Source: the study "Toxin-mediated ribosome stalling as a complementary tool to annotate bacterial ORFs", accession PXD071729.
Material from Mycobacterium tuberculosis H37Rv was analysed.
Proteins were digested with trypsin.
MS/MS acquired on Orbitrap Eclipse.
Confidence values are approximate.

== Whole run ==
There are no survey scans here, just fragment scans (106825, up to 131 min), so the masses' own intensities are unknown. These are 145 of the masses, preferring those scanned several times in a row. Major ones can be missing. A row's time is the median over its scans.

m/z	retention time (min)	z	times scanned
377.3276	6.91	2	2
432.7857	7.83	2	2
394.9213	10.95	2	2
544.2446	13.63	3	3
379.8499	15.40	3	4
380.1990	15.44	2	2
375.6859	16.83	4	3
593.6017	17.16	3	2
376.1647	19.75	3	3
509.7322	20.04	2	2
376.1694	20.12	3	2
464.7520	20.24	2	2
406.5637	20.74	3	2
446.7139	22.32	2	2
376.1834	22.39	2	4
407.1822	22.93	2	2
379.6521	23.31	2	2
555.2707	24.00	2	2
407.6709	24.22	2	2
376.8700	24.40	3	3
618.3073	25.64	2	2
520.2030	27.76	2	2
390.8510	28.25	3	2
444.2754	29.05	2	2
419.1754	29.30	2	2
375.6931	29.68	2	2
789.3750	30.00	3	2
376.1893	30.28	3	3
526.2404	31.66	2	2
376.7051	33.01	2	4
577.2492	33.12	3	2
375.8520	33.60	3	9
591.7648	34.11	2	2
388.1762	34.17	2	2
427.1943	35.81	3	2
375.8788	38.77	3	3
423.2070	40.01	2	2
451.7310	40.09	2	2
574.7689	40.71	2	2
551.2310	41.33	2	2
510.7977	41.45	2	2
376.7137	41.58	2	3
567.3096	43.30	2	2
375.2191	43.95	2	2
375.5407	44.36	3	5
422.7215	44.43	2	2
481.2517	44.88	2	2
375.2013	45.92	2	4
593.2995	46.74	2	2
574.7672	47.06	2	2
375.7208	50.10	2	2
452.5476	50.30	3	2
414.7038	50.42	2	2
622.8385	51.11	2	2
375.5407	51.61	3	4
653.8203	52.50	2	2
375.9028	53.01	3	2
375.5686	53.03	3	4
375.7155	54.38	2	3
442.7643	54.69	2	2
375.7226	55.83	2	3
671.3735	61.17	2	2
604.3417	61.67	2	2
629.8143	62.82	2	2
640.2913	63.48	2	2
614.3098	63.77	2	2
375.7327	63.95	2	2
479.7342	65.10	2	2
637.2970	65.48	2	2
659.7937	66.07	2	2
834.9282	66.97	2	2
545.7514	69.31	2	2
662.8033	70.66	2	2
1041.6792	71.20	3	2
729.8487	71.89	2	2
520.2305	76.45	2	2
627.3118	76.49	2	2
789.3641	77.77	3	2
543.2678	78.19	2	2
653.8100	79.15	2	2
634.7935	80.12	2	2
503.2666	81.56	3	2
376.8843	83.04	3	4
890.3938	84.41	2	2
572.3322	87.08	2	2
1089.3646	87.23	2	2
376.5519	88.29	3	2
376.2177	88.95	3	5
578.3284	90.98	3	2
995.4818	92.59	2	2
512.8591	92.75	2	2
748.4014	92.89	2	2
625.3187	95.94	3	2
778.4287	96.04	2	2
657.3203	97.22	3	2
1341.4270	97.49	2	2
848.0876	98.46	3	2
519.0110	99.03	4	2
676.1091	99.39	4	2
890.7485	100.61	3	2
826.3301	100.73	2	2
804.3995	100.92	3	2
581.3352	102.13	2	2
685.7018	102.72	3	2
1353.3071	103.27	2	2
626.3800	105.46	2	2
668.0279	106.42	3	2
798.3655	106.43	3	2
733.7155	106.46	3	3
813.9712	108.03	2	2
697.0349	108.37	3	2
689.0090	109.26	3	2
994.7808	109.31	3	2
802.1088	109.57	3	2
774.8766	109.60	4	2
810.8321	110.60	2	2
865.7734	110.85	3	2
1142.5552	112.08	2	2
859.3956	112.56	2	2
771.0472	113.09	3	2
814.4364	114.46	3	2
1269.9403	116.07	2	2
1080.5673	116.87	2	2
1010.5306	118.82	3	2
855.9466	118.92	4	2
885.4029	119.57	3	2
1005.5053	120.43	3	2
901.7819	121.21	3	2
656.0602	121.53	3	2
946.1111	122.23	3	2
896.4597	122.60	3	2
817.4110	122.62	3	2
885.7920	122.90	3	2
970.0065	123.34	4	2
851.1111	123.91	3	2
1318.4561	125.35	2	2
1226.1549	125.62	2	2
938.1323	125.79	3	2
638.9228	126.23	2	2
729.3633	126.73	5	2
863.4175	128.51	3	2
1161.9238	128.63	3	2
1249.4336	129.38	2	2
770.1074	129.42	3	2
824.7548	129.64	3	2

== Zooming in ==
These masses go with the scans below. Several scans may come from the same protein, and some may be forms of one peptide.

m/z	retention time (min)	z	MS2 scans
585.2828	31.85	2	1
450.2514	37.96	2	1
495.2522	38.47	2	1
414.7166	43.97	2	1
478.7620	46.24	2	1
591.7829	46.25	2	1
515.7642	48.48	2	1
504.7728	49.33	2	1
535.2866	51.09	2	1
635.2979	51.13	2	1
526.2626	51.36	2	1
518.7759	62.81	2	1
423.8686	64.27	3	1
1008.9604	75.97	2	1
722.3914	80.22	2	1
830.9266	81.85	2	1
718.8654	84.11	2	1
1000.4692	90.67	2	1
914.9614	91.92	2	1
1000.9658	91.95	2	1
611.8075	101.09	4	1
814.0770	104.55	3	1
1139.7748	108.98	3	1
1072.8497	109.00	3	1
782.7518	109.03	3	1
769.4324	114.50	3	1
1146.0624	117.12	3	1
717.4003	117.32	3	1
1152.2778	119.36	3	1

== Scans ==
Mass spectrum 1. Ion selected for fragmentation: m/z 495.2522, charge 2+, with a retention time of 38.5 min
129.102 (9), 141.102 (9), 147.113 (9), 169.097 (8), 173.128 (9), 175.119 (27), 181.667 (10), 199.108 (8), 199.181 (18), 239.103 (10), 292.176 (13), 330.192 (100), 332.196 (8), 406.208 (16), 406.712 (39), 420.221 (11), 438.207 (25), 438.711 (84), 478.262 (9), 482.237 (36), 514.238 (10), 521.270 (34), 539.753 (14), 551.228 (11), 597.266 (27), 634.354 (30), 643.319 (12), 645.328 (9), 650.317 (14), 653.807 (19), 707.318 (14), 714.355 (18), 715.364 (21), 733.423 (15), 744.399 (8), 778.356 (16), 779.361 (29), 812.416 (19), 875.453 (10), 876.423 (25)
Ranked matches:
* IPEEM(ox)NLK, probability 99%
From: Pre-mycofactocin synthase (mftD, P9WND7)
Annotation:
* 147.113 = y1
* 521.270 = y4
* 650.317 = y5
* 779.361 = y6
* 438.711 = y7 2+
* 129.102 = y1-H2O
* 715.364 = y6-CH4SO
* 812.416 = y7-CH4SO
* 406.712 = y7-CH4SO 2+

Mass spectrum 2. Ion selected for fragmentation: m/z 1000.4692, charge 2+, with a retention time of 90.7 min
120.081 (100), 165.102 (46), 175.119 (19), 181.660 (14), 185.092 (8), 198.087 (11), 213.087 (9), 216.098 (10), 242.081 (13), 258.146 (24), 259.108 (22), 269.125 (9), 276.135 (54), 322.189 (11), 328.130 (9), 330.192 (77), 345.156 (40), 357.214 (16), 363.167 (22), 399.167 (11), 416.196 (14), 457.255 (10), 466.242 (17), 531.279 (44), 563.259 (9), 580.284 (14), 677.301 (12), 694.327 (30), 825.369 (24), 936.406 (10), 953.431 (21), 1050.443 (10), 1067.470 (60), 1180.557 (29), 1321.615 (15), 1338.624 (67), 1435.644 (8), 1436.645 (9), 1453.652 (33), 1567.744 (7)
Ranked matches:
* FQSALDGTLNQMNNGSFR, probability 99%
From: ESX-1 secretion-associated protein EspL (espL, P9WJB9)
Annotation:
* 175.119 = y1
* 322.189 = y2
* 466.242 = y4
* 580.284 = y5
* 694.327 = y6
* 825.369 = y7
* 953.431 = y8
* 1067.470 = y9
* 1180.557 = y10
* 1338.624 = y12
* 1453.652 = y13
* 276.135 = b2
* 363.167 = b3
* 563.259 = y5-NH3
* 677.301 = y6-NH3
* 936.406 = y8-NH3
* 1050.443 = y9-NH3
* 1435.644 = y13-H2O
* 259.108 = b2-NH3
* 345.156 = b3-H2O
* 416.196 = b4-H2O
* 198.087 = internal QS-H2O
* 216.098 = internal QS
* 120.081 = imm(F)
* 1436.645 = y13-H2O M+1

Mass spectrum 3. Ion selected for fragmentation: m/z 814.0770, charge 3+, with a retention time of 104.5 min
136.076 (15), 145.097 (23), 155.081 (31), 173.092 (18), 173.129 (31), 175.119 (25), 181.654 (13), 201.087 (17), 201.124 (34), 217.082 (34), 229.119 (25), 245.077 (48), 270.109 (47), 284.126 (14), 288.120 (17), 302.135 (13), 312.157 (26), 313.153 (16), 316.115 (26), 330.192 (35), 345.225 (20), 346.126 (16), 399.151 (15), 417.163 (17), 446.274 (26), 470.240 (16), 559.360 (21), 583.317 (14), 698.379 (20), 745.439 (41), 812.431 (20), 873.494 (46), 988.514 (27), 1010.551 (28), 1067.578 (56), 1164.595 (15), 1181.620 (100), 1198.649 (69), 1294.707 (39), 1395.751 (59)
Ranked matches:
* ATDEAETVEVTINGHQWLTGLR, probability 99%
From: ESX-1 secretion-associated protein EspL (espL, P9WJB9)
Annotation:
* 175.119 = y1
* 345.225 = y3
* 446.274 = y4
* 559.360 = y5
* 745.439 = y6
* 873.494 = y7
* 1010.551 = y8
* 1067.578 = y9
* 1181.620 = y10
* 1294.707 = y11
* 1395.751 = y12
* 698.379 = y12 2+
* 812.431 = y14 2+
* 173.092 = b2
* 288.120 = b3
* 417.163 = b4
* 1164.595 = y10-NH3
* 155.081 = b2-H2O
* 270.109 = b3-H2O
* 399.151 = b4-H2O
* 145.097 = a2
* 201.087 = internal EA
* 217.082 = internal TD
* 229.119 = internal VE
* 245.077 = internal DE
* 284.126 = internal AET-H2O
* 302.135 = internal AET
* 316.115 = internal DEA
* 346.126 = internal TDE
Probably mixed in: VTGTAPIYEILHDAK (2+), giving b2 201.124, y4 470.240, y5 583.317, y8 988.514, y10 1198.649

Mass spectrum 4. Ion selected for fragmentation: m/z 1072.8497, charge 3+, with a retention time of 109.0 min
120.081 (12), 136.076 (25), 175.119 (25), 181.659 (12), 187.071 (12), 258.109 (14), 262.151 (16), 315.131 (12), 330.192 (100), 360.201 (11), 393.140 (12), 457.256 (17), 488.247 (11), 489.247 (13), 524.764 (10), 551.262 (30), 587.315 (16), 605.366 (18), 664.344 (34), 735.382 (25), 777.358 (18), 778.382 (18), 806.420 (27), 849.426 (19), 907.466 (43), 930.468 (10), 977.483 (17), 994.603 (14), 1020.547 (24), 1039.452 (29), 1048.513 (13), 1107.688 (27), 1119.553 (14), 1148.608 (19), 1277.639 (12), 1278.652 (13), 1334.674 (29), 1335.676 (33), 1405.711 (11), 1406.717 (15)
Ranked matches:
* VNEALHNAQAAASAYNDAAGEQLTAALSAMSR, probability 99%
From: ESX-1 secretion-associated protein EspL (espL, P9WJB9)
Annotation:
* 175.119 = y1
* 262.151 = y2
* 551.262 = y5
* 735.382 = y7
* 806.420 = y8
* 907.466 = y9
* 1020.547 = y10
* 1148.608 = y11
* 1334.674 = y13
* 1405.711 = y14
* 664.344 = b6
* 778.382 = b7
* 849.426 = b8
* 977.483 = b9
* 489.247 = b9 2+
* 1048.513 = b10
* 524.764 = b10 2+
* 1119.553 = b11
* 1277.639 = b13
* 187.071 = internal DA
* 258.109 = internal EQ
* 315.131 = internal NEA
* 393.140 = internal YND
* 136.076 = imm(Y)
* 1278.652 = b13 M+1
* 1335.676 = y13 M+1
* 1406.717 = y14 M+1

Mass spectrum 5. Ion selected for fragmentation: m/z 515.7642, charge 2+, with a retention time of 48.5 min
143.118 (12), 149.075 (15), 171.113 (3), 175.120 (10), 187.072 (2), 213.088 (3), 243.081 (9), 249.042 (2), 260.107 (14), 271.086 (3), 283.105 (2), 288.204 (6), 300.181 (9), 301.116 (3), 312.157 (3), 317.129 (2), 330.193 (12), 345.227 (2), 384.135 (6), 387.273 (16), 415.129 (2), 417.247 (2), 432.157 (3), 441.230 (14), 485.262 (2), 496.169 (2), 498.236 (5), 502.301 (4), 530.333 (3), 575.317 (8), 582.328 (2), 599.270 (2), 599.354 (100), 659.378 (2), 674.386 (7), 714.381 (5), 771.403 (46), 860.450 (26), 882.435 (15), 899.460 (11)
Ranked matches:
* AGDQELELR, probability 90%
From: Putative antitoxin VapB45 (vapB45, O53464)
Annotation:
* 175.120 = y1
* 288.204 = y2
* 417.247 = y3
* 530.333 = y4
* 659.378 = y5
* 330.193 = y5 2+
Probably mixed in: MQGDPDVLR (2+), giving b2 260.107, b3 317.129, y3 387.273, b4 432.157, y4 502.301, y5 599.354, y6 714.381, y7 771.403, y8 899.460

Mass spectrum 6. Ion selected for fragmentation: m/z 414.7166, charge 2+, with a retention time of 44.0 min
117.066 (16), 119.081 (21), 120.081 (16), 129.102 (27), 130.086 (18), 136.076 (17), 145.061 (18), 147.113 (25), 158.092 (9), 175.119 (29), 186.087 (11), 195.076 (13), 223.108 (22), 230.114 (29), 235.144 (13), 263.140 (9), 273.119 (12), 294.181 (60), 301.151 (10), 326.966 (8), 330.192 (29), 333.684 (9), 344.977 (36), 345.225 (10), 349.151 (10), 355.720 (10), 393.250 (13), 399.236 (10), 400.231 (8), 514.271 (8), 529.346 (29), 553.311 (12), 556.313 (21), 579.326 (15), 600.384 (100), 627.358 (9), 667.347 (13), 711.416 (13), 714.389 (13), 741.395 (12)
Ranked matches:
* SGQYVFK, probability 99%
From: Putative antitoxin VapB45 (vapB45, O53464)
Annotation:
* 147.113 = y1
* 294.181 = y2
* 393.250 = y3
* 556.313 = y4
* 741.395 = y6
* 145.061 = b2
* 273.119 = b3
* 129.102 = y1-H2O
* 130.086 = y1-NH3
* 667.347 = y5-NH3
* 117.066 = a2
* 349.151 = internal GQY
* 120.081 = imm(F)
* 136.076 = imm(Y)

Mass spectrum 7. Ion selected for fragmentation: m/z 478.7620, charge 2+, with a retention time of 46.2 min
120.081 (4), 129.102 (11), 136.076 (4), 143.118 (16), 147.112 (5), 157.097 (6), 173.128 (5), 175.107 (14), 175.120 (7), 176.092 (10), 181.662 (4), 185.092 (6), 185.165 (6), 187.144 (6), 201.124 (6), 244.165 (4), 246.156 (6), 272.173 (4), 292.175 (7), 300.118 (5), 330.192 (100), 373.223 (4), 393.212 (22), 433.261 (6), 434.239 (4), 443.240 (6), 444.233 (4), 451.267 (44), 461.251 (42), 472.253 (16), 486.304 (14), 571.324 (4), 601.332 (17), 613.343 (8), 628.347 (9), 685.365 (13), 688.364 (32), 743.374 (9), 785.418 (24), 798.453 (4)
Ranked matches:
* SAGLPSATPR, probability 85%
From: Uncharacterized protein (ERS007703_01505, A0A0U0QWB6)
Annotation:
* 175.120 = y1
* 272.173 = y2
* 373.223 = y3
* 628.347 = y6
* 798.453 = y8
* 685.365 = b8

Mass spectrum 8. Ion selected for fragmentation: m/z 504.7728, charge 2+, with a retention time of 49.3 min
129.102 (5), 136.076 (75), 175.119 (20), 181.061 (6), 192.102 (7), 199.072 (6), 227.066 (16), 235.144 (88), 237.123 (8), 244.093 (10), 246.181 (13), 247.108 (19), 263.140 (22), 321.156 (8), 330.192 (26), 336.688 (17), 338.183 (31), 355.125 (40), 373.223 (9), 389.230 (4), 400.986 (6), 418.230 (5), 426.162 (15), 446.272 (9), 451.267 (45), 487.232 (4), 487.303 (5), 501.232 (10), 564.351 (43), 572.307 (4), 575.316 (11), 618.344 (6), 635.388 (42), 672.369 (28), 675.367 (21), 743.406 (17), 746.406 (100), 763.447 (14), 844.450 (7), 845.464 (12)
Ranked matches:
* YVAGLSGDVK, probability 99%
From: Phosphate import ATP-binding protein PstB 2 (pstB2, P9WQK9)
Annotation:
* 246.181 = y2
* 418.230 = y4
* 618.344 = y6
* 675.367 = y7
* 338.183 = y7 2+
* 746.406 = y8
* 845.464 = y9
* 263.140 = b2
* 129.102 = y1-H2O
* 235.144 = a2
* 136.076 = imm(Y)
Probably mixed in: YTAPEISAR (2+), giving y1 175.119, y4 446.272, y5 575.316, y6 672.369, y7 743.406, y8 844.450

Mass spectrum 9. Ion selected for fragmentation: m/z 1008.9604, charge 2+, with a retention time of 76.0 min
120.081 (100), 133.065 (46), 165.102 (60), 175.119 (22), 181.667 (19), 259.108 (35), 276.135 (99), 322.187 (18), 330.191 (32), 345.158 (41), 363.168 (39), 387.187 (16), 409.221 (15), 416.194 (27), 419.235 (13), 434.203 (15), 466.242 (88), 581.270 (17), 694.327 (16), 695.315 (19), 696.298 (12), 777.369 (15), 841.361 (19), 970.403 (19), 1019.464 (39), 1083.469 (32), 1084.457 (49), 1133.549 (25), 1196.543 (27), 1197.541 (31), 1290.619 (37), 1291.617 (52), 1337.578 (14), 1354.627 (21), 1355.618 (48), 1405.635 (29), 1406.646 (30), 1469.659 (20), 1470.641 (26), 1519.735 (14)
Relative to scan 2, the neutral mass is about 16.98 Da heavier. The peaks in common include scan 2's b2, b3, y1, y2 and y4. Moved by the same mass: that scan's y8 to 970.403, y9 to 1084.457, y10 to 1197.541, y12 to 1355.618, y13 to 1470.641.
Ranked matches:
* FQSALDGTLNQM(ox)NN(deam)GSFR, probability 90%
* FQSALDGTLNQ(deam)M(ox)NNGSFR, probability 5%
From: ESX-1 secretion-associated protein EspL (espL, P9WJB9)
Annotation, assuming the first:
* 175.119 = y1
* 322.187 = y2
* 409.221 = y3
* 466.242 = y4
* 581.270 = y5
* 695.315 = y6
* 970.403 = y8
* 1084.457 = y9
* 1197.541 = y10
* 1355.618 = y12
* 1470.641 = y13
* 276.135 = b2
* 363.168 = b3
* 434.203 = b4
* 1337.578 = y12-H2O
* 259.108 = b2-NH3
* 345.158 = b3-H2O
* 416.194 = b4-H2O
* 387.187 = internal SALD
* 120.081 = imm(F)

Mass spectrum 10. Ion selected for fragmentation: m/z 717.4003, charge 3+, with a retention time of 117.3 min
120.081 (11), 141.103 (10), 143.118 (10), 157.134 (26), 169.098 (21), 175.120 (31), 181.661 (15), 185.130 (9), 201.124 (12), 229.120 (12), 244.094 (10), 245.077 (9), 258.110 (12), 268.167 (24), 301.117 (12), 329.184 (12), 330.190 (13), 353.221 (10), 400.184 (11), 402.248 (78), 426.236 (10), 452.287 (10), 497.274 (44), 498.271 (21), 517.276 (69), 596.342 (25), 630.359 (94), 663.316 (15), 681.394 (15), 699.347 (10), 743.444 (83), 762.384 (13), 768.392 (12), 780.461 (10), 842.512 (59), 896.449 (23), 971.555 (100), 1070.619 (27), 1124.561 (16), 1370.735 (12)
Ranked matches:
* ALPAVSAAVGDQVEVLLDGGIR, probability 99%
From: Pre-mycofactocin synthase (mftD, P9WND7)
Annotation:
* 175.120 = y1
* 402.248 = y4
* 517.276 = y5
* 630.359 = y6
* 743.444 = y7
* 842.512 = y8
* 971.555 = y9
* 1070.619 = y10
* 1370.735 = y13
* 185.130 = b2
* 353.221 = b4
* 452.287 = b5
* 681.394 = b8
* 780.461 = b9
* 157.134 = a2
* 141.103 = internal PA-CO
* 169.098 = internal PA
* 201.124 = internal VE-CO
* 229.120 = internal VE
* 244.094 = internal DQ
* 268.167 = internal PAV
* 301.117 = internal GDQ
* 329.184 = internal AVSA
* 400.184 = internal VGDQ
* 426.236 = internal PAVSA
* 497.274 = internal PAVSAA

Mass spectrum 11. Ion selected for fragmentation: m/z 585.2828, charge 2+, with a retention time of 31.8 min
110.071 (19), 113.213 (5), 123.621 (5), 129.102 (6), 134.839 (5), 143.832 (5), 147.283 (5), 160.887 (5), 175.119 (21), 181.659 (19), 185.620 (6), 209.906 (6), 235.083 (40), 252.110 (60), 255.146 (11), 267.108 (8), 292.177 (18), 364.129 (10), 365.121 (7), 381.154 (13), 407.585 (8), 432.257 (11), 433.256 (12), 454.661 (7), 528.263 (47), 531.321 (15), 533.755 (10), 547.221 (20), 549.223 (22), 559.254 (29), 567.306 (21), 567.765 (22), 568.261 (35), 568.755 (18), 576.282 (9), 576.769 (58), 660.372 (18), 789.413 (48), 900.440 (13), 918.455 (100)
Ranked matches:
* NHEEEVGSLR, probability 99%
Annotation:
* 175.119 = y1
* 432.257 = y4
* 531.321 = y5
* 660.372 = y6
* 789.413 = y7
* 918.455 = y8
* 528.263 = y9 2+
* 252.110 = b2
* 381.154 = b3
* 900.440 = y8-H2O
* 235.083 = b2-NH3
* 364.129 = b3-NH3
* 576.282 = p-H2O 2+
* 576.769 = p-NH3 2+
* 267.108 = internal HE
* 110.071 = imm(H)

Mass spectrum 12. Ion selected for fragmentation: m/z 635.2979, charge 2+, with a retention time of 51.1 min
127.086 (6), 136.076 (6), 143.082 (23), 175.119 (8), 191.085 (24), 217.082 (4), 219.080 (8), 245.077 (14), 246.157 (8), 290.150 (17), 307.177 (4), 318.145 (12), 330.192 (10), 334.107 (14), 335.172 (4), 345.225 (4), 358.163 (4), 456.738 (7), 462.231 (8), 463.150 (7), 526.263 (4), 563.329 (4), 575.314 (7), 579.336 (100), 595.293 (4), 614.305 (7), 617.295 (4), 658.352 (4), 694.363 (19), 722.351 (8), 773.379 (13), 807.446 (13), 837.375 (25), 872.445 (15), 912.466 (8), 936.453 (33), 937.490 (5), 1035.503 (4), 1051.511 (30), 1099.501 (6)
Ranked matches:
* SMDELDPHVAR, probability 99%
From: ESX-1 secretion-associated protein EspL (espL, P9WJB9)
Annotation:
* 175.119 = y1
* 246.157 = y2
* 345.225 = y3
* 579.336 = y5
* 694.363 = y6
* 807.446 = y7
* 1051.511 = y9
* 526.263 = y9 2+
* 219.080 = b2
* 334.107 = b3
* 463.150 = b4
* 191.085 = a2
* 217.082 = internal DE-CO
* 245.077 = internal DE
* 358.163 = internal DEL

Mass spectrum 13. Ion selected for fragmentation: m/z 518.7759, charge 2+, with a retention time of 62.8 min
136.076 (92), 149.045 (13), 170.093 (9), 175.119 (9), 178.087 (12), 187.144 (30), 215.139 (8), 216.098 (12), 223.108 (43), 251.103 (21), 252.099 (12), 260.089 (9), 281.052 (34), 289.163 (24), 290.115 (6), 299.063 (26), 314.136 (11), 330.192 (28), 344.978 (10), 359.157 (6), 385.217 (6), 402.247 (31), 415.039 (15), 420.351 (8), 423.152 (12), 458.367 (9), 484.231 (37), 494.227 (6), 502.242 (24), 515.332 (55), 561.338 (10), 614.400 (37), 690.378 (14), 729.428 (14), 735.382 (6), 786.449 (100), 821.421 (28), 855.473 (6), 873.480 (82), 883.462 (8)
Ranked matches:
* YSGDVLLGGR, probability 99%
From: Phosphate import ATP-binding protein PstB 2 (pstB2, P9WQK9)
Annotation:
* 175.119 = y1
* 289.163 = y3
* 402.247 = y4
* 515.332 = y5
* 614.400 = y6
* 729.428 = y7
* 786.449 = y8
* 873.480 = y9
* 251.103 = b2
* 423.152 = b4
* 385.217 = y4-NH3
* 855.473 = y9-H2O
* 290.115 = b3-H2O
* 223.108 = a2
* 260.089 = internal SGD
* 359.157 = internal SGDV
* 136.076 = imm(Y)

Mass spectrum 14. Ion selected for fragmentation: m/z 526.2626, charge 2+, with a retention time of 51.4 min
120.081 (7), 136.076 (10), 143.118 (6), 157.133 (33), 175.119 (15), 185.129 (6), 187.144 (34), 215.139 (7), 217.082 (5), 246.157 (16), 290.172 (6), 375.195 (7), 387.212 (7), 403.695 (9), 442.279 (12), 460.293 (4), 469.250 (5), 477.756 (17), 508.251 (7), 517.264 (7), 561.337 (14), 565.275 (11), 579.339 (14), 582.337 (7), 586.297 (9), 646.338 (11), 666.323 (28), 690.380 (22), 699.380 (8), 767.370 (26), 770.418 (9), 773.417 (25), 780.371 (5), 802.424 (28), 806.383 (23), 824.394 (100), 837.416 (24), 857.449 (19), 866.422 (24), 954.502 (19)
Relative to scan 12, this peptide measures about 218.07 Da lighter. The peaks in common include that scan's y1, y2 and y5.
Ranked matches:
* DELDPHVAR, probability 90%
From: ESX-1 secretion-associated protein EspL (espL, P9WJB9)
Annotation:
* 175.119 = y1
* 246.157 = y2
* 579.339 = y5
* 290.172 = y5 2+
* 403.695 = b7 2+
* 217.082 = a2
* 517.264 = p-H2O 2+

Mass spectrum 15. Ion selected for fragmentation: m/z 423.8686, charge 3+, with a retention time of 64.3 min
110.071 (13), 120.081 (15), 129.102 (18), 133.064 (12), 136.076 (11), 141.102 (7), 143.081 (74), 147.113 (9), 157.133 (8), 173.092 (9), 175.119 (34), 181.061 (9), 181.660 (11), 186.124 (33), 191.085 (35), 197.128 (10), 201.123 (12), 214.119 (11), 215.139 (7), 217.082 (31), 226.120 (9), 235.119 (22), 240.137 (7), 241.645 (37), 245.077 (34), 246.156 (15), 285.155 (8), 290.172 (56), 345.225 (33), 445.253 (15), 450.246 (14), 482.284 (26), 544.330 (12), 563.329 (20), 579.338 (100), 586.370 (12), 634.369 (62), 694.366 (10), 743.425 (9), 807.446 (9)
The same neutral mass as scan 12, at another charge, but 13 min later. Shared peaks include scan 12's y1, y2, y3, y5, y6 and y7.
Ranked matches:
* SMDELDPHVAR, probability 99%
From: ESX-1 secretion-associated protein EspL (espL, P9WJB9)
Annotation:
* 175.119 = y1
* 246.156 = y2
* 345.225 = y3
* 482.284 = y4
* 241.645 = y4 2+
* 579.338 = y5
* 290.172 = y5 2+
* 694.366 = y6
* 807.446 = y7
* 191.085 = a2
* 217.082 = internal DE-CO
* 235.119 = internal PH
* 245.077 = internal DE
* 110.071 = imm(H)

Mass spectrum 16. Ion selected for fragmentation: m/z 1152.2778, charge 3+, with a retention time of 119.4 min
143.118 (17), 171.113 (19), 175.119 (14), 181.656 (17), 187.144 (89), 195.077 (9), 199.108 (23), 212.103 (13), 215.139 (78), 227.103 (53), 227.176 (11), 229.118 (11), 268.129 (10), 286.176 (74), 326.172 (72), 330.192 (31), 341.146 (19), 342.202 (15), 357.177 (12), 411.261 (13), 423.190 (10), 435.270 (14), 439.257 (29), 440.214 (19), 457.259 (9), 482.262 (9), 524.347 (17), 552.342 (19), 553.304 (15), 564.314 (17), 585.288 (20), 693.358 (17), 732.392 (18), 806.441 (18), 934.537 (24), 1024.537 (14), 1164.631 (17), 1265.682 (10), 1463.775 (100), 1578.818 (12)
Ranked matches:
* TLAVNPEVLLLDEPTSALDPTTTEKIEEFIR, probability 90%
From: Phosphate import ATP-binding protein PstB 2 (pstB2, P9WQK9)
Annotation:
* 175.119 = y1
* 435.270 = y3
* 564.314 = y4
* 693.358 = y5
* 806.441 = y6
* 934.537 = y7
* 1164.631 = y9
* 1265.682 = y10
* 1463.775 = y12
* 732.392 = y12 2+
* 1024.537 = y18 2+
* 215.139 = b2
* 286.176 = b3
* 482.262 = b5-NH3
* 187.144 = a2
* 143.118 = internal AV-CO
* 171.113 = internal AV
* 199.108 = internal PT
* 212.103 = internal NP
* 227.103 = internal PE
* 227.176 = internal LL
* 229.118 = internal EV
* 326.172 = internal PEV
* 341.146 = internal NPE
* 342.202 = internal EVL
* 357.177 = internal PTSA
* 439.257 = internal PEVL
* 440.214 = internal VNPE
* 552.342 = internal PEVLL
* 585.288 = internal PTSALD

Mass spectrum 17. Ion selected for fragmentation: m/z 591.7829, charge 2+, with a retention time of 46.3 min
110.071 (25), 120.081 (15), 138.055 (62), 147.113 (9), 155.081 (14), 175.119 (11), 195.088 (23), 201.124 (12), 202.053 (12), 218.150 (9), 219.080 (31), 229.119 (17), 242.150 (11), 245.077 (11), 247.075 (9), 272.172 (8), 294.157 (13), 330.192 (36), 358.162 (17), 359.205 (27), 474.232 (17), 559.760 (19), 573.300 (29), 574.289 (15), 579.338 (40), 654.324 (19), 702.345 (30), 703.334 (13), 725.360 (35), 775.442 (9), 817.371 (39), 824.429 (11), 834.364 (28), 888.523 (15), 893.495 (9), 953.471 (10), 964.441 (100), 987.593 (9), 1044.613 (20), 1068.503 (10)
Relative to scan 12, the neutral mass is about 87.03 Da lighter. Recurring here: that scan's y1 and y5. Moved by the same mass: that scan's b3 to 247.075 (b2 here).
Ranked matches:
* MDELDPHVAR, probability 90%
From: ESX-1 secretion-associated protein EspL (espL, P9WJB9)
Annotation:
* 175.119 = y1
* 579.338 = y5
* 247.075 = b2
* 219.080 = a2
* 110.071 = imm(H)

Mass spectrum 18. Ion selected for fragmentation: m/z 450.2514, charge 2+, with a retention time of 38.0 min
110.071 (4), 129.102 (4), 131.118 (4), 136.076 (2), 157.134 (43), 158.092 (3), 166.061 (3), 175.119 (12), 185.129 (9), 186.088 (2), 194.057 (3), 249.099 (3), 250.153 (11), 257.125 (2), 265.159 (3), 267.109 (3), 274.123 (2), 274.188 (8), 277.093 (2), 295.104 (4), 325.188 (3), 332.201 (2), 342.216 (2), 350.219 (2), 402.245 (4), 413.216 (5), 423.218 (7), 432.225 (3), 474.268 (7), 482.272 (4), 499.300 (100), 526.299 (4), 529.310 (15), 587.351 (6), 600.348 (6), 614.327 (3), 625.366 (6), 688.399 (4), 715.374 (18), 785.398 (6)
Ranked matches:
* AITDPGAVR, probability 99%
From: Cobalamin-independent methionine synthase MetE C-terminal/archaeal domain-containing protein (Rv3015c, I6YAW3)
Annotation:
* 175.119 = y1
* 274.188 = y2
* 402.245 = y4
* 499.300 = y5
* 250.153 = y5 2+
* 614.327 = y6
* 715.374 = y7
* 185.129 = b2
* 158.092 = y1-NH3
* 482.272 = y5-NH3
* 157.134 = a2
* 325.188 = internal PGAV
Probably mixed in: LC(cam)VLHEK (2+), giving b2 274.123, y3 413.216, y4 526.299, y5 625.366, y6 785.398

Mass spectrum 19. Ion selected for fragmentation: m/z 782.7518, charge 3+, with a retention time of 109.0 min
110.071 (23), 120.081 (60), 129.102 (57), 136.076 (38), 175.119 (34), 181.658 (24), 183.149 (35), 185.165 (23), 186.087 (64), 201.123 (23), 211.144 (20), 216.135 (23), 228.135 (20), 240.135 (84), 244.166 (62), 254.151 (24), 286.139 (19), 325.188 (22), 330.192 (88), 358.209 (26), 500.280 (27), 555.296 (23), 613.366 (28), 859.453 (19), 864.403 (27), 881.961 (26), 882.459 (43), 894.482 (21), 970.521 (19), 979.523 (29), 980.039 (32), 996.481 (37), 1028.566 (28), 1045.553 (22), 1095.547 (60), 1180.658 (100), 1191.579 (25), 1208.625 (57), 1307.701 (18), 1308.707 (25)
Ranked matches:
* GTVMGLSSFASKPIEEVIAANPK, probability 90%
From: Pre-mycofactocin synthase (mftD, P9WND7)
Annotation:
* 244.166 = y2
* 358.209 = y3
* 500.280 = y5
* 613.366 = y6
* 970.521 = y9
* 1180.658 = y11
* 894.482 = y17 2+
* 129.102 = y1-H2O
* 240.135 = b3-H2O
* 120.081 = imm(F)

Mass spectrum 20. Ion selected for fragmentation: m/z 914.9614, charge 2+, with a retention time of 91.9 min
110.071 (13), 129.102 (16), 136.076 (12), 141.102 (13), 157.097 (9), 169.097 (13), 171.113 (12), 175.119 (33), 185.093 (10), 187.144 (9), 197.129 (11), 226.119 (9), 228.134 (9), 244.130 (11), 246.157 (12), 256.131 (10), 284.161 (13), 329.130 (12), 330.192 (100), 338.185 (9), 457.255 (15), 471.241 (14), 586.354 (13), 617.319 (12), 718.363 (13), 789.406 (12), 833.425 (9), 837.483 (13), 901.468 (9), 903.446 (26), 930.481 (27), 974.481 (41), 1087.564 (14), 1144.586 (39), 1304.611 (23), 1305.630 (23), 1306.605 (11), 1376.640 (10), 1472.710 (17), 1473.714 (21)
Ranked matches:
* LGVSPAC(cam)GLANATGQWAR, probability 99%
From: Cobalamin-independent methionine synthase MetE C-terminal/archaeal domain-containing protein (Rv3015c, I6YAW3)
Annotation:
* 175.119 = y1
* 246.157 = y2
* 617.319 = y5
* 718.363 = y6
* 789.406 = y7
* 903.446 = y8
* 974.481 = y9
* 1087.564 = y10
* 1144.586 = y11
* 1304.611 = y12
* 1472.710 = y14
* 171.113 = b2
* 226.119 = internal GVS-H2O
* 244.130 = internal GVS
* 256.131 = internal SPA
* 284.161 = internal VSP
* 329.130 = internal PAC(cam)
* 1473.714 = y14 M+1

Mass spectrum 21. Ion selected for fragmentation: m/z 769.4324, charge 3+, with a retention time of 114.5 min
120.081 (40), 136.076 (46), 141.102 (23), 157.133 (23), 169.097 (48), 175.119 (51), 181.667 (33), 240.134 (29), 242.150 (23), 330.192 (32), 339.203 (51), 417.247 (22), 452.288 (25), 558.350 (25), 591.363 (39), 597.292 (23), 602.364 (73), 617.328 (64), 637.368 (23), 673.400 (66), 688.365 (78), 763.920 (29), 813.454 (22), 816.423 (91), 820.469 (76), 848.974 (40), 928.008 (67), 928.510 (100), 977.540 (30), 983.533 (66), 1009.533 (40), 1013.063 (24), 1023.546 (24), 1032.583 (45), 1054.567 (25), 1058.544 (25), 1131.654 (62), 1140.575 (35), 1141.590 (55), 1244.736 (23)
Relative to scan 10, this peptide measures about 156.10 Da heavier. Shared peaks include scan 10's b5 and y1. Shifted by that mass: scan 10's y4 to 558.350 (y5 here).
Ranked matches:
* ALPAVSAAVGDQVEVLLDGGIRR, probability 90%
From: Pre-mycofactocin synthase (mftD, P9WND7)
Annotation:
* 175.119 = y1
* 558.350 = y5
* 763.920 = y14 2+
* 813.454 = y15 2+
* 848.974 = y16 2+
* 928.008 = y18 2+
* 977.540 = y19 2+
* 1013.063 = y20 2+
* 452.288 = b5
* 157.133 = a2
* 928.510 = y18 2+ M+1
Probably mixed in: VLIHQPSLSGVIQGQFSDLEIQAAEIER (4+), giving y3 417.247, b5 591.363, y5 617.328, y6 688.365, y7 816.423, b10 1032.583, y9 1058.544, b11 1131.654, b12 1244.736

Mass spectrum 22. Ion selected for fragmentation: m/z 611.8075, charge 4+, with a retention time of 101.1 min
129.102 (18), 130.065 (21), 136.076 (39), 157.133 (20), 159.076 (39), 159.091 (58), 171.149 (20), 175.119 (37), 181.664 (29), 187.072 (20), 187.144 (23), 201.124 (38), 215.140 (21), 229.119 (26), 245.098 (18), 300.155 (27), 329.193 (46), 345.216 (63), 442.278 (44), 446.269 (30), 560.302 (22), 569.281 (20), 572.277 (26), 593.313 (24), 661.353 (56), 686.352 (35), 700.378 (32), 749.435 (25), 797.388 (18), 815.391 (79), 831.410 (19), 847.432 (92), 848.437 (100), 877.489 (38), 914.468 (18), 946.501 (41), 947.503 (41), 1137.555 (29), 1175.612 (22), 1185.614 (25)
Ranked matches:
* ATDEAETVEVTINGHQW(kyn)LTGLR, probability 40%
From: ESX-1 secretion-associated protein EspL (espL, P9WJB9), if the peptide is right
Annotation:
* 175.119 = y1
* 446.269 = y4
* 749.435 = y6
* 877.489 = y7
* 1185.614 = y10
* 593.313 = y10 2+
* 700.378 = y12 2+
* 159.091 = imm(W)

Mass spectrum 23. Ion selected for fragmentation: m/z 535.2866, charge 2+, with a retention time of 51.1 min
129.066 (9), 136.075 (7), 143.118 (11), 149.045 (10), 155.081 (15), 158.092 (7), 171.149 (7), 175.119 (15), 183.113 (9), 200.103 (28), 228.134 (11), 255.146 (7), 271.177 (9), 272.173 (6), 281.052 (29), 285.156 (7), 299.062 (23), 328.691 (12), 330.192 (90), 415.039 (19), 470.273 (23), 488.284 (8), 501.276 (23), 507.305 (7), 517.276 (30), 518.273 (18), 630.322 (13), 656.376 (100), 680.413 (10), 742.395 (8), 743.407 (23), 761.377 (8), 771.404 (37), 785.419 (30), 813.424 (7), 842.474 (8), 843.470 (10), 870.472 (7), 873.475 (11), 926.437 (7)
Ranked matches:
* GAAVDPSSLPR, probability 99%
From: Multidrug resistance protein B homolog (emrB, P9WG89)
Annotation:
* 175.119 = y1
* 272.173 = y2
* 656.376 = y6
* 328.691 = y6 2+
* 771.404 = y7
* 870.472 = y8
* 129.066 = b2
* 200.103 = b3
* 158.092 = y1-NH3
* 255.146 = y2-NH3
Probably mixed in: GAVVLEPATGR (2+), giving b3 228.134, y5 501.276, y6 630.322, y7 743.407, y8 842.474

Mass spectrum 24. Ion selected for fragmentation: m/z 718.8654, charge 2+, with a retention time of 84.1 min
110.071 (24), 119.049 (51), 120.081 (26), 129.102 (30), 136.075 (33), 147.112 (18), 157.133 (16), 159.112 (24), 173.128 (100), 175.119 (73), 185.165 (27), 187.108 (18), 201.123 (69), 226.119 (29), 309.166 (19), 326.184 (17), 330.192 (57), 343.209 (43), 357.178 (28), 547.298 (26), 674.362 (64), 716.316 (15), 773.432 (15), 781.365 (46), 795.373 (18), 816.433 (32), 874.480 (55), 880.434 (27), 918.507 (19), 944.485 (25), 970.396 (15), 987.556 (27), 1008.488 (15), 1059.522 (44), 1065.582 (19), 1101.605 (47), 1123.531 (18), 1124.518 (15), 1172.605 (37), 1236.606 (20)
Ranked matches:
* TVLDQVSM(ox)GFPAR, probability 99%
From: Phosphate import ATP-binding protein PstB 2 (pstB2, P9WQK9)
Annotation:
* 175.119 = y1
* 343.209 = y3
* 547.298 = y5
* 781.365 = y7
* 880.434 = y8
* 1008.488 = y9
* 1236.606 = y11
* 201.123 = b2
* 326.184 = y3-NH3
* 816.433 = y8-CH4SO
* 1059.522 = y10-CH4SO
* 1172.605 = y11-CH4SO
* 173.128 = a2
* 357.178 = internal LDQ
* 120.081 = imm(F)
Probably mixed in: AAGHNITVPFTPGR (2+), giving y6 674.362, y7 773.432, y8 874.480, y9 987.556, y10 1101.605

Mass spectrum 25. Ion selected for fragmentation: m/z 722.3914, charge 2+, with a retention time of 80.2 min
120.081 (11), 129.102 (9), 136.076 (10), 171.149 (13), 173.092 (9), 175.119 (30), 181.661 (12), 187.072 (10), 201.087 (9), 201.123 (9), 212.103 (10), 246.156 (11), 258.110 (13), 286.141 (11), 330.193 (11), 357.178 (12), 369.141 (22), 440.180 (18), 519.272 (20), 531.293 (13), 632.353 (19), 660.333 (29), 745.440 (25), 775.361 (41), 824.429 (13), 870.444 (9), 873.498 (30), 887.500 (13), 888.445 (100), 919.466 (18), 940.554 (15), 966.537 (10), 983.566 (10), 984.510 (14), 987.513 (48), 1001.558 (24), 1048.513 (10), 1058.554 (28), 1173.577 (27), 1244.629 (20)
Ranked matches:
* LSGGQQQLLC(cam)LAR, probability 99%
From: Phosphate import ATP-binding protein PstB 2 (pstB2, P9WQK9)
Annotation:
* 175.119 = y1
* 246.156 = y2
* 519.272 = y4
* 632.353 = y5
* 745.440 = y6
* 873.498 = y7
* 1001.558 = y8
* 201.123 = b2
Probably mixed in: EAADAVLDEINER (2+), giving b2 201.087, y5 660.333, y6 775.361, y7 888.445, y8 987.513, y9 1058.554, y10 1173.577

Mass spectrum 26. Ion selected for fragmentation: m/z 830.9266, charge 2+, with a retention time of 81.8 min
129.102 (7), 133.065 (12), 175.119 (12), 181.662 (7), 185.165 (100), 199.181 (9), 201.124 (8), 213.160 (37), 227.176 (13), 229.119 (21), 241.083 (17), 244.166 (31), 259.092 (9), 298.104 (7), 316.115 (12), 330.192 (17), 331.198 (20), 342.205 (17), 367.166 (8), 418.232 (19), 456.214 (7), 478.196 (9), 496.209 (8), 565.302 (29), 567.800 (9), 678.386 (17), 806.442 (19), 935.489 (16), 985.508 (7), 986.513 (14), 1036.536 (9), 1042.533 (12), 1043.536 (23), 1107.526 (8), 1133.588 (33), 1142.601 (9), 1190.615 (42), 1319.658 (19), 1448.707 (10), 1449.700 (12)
Ranked matches:
* LVEEGPTEQLFSSPK, probability 99%
From: Phosphate import ATP-binding protein PstB 2 (pstB2, P9WQK9)
Annotation:
* 244.166 = y2
* 331.198 = y3
* 418.232 = y4
* 565.302 = y5
* 678.386 = y6
* 806.442 = y7
* 935.489 = y8
* 1036.536 = y9
* 1133.588 = y10
* 1190.615 = y11
* 1319.658 = y12
* 1448.707 = y13
* 213.160 = b2
* 342.205 = b3
* 129.102 = y1-H2O
* 185.165 = a2
* 201.124 = internal VE-CO
* 229.119 = internal VE
* 241.083 = internal EE-H2O
* 259.092 = internal EE
* 298.104 = internal EEG-H2O
* 316.115 = internal EEG
* 456.214 = internal PTEQ
* 1449.700 = y13 M+1

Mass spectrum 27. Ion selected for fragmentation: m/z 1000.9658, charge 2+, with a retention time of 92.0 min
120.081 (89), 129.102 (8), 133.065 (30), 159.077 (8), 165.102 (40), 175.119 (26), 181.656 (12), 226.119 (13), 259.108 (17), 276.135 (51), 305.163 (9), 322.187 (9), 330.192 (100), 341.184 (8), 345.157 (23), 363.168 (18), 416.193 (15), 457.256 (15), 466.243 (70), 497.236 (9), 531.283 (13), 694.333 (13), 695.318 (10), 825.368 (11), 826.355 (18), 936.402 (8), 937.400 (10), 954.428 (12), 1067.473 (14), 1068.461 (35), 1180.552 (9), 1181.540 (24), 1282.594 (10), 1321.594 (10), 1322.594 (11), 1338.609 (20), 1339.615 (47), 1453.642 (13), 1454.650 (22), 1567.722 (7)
Against scan 2, this peptide measures about 0.99 Da heavier. Recurring here: that scan's b2, b3, y1, y2 and y4. Moved by the same mass: scan 2's y6 to 695.318, y7 to 826.355, y8 to 954.428, y9 to 1068.461, y10 to 1181.540.
Ranked matches:
* FQSALDGTLNQMNN(deam)GSFR, probability 95%
From: ESX-1 secretion-associated protein EspL (espL, P9WJB9)
Annotation:
* 175.119 = y1
* 322.187 = y2
* 466.243 = y4
* 695.318 = y6
* 826.355 = y7
* 954.428 = y8
* 1068.461 = y9
* 1181.540 = y10
* 1282.594 = y11
* 1339.615 = y12
* 1454.650 = y13
* 1567.722 = y14
* 276.135 = b2
* 363.168 = b3
* 305.163 = y2-NH3
* 936.402 = y8-H2O
* 937.400 = y8-NH3
* 1321.594 = y12-H2O
* 1322.594 = y12-NH3
* 259.108 = b2-NH3
* 345.157 = b3-H2O
* 416.193 = b4-H2O
* 159.077 = internal SA
* 120.081 = imm(F)

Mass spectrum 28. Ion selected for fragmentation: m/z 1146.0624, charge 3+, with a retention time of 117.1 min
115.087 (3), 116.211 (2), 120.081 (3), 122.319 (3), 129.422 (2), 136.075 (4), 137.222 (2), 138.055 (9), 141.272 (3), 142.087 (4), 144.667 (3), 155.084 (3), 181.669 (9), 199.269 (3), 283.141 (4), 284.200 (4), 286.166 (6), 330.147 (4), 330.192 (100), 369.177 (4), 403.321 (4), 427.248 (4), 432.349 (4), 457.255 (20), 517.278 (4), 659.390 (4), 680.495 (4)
Ranked matches: no confident match

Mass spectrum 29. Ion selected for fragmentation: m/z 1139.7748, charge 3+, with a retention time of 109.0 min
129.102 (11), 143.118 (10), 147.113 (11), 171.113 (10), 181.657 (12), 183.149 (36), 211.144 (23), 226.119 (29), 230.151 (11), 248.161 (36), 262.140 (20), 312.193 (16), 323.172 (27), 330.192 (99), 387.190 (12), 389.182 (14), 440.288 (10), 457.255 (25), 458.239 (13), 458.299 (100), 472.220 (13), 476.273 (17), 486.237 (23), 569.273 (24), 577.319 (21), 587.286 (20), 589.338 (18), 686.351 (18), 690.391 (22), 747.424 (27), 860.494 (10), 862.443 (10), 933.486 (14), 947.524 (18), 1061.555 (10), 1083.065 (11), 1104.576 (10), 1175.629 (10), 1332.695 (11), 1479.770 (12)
Ranked matches: unassigned
Part of the spectrum fits: GLIGTDAFQEADISGITMPITK (2+), giving y1 147.113, b2 171.113, y2 248.161, y4 458.299, y5 589.338, y8 860.494, y9 947.524, y11 1175.629

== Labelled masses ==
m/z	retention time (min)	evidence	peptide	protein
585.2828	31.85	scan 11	NHEEEVGSLR	-
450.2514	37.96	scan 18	AITDPGAVR	Cobalamin-independent methionine synthase MetE C-terminal/archaeal domain-containing protein (I6YAW3)
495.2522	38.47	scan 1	IPEEM(ox)NLK	mftD
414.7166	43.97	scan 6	SGQYVFK	vapB45
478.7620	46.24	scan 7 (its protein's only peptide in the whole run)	SAGLPSATPR	Uncharacterized protein (A0A0U0QWB6) (rests on one peptide)
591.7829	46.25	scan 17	MDELDPHVAR	espL
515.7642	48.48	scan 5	AGDQELELR	vapB45
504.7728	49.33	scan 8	YVAGLSGDVK	pstB2
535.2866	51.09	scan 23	GAAVDPSSLPR	emrB
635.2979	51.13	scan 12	SMDELDPHVAR	espL
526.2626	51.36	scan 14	DELDPHVAR	espL
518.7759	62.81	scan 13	YSGDVLLGGR	pstB2
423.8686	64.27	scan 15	SMDELDPHVAR	espL
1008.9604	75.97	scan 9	FQSALDGTLNQM(ox)NN(deam)GSFR (site uncertain)	espL
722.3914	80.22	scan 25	LSGGQQQLLC(cam)LAR	pstB2
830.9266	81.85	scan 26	LVEEGPTEQLFSSPK	pstB2
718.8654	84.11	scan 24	TVLDQVSM(ox)GFPAR	pstB2
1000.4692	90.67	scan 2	FQSALDGTLNQMNNGSFR	espL
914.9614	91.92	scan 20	LGVSPAC(cam)GLANATGQWAR	Cobalamin-independent methionine synthase MetE C-terminal/archaeal domain-containing protein (I6YAW3)
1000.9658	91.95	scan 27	FQSALDGTLNQMNN(deam)GSFR	espL
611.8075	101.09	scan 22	ATDEAETVEVTINGHQW(kyn)LTGLR (only a guess)	espL, if the peptide is right
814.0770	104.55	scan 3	ATDEAETVEVTINGHQWLTGLR	espL
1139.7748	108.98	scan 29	unassigned	-
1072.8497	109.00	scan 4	VNEALHNAQAAASAYNDAAGEQLTAALSAMSR	espL
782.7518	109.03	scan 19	GTVMGLSSFASKPIEEVIAANPK	mftD
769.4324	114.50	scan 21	ALPAVSAAVGDQVEVLLDGGIRR	mftD
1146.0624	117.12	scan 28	unassigned	-
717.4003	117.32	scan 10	ALPAVSAAVGDQVEVLLDGGIR	mftD
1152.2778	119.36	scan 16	TLAVNPEVLLLDEPTSALDPTTTEKIEEFIR	pstB2

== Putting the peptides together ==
- Scans 1, 10, 19 and 21: 4 peptides of Pre-mycofactocin synthase (mftD, P9WND7). These scans cover residues 102-124, 172-179 and 292-314 of its 396 residues.
- Scans 2, 3, 4, 9, 12, 14, 15, 17 and 27: 6 peptides of ESX-1 secretion-associated protein EspL (espL, P9WJB9). These scans cover residues 2-12, 20-59 and 77-108 of its 115 residues. Scan 22 may belong here too.
- Scans 5 and 6: 2 peptides of Putative antitoxin VapB45 (vapB45, O53464). These scans cover residues 2-10 and 146-152 of its 239 residues.
- Scans 8, 13, 16, 24, 25 and 26: 6 peptides of Phosphate import ATP-binding protein PstB 2 (pstB2, P9WQK9). These scans cover residues 35-47, 79-88, 164-207, 240-254 and 261-270 of its 276 residues.
- Scans 18 and 20: 2 peptides of Cobalamin-independent methionine synthase MetE C-terminal/archaeal domain-containing protein (Rv3015c, I6YAW3). These scans cover residues 130-138 and 300-317 of its 337 residues.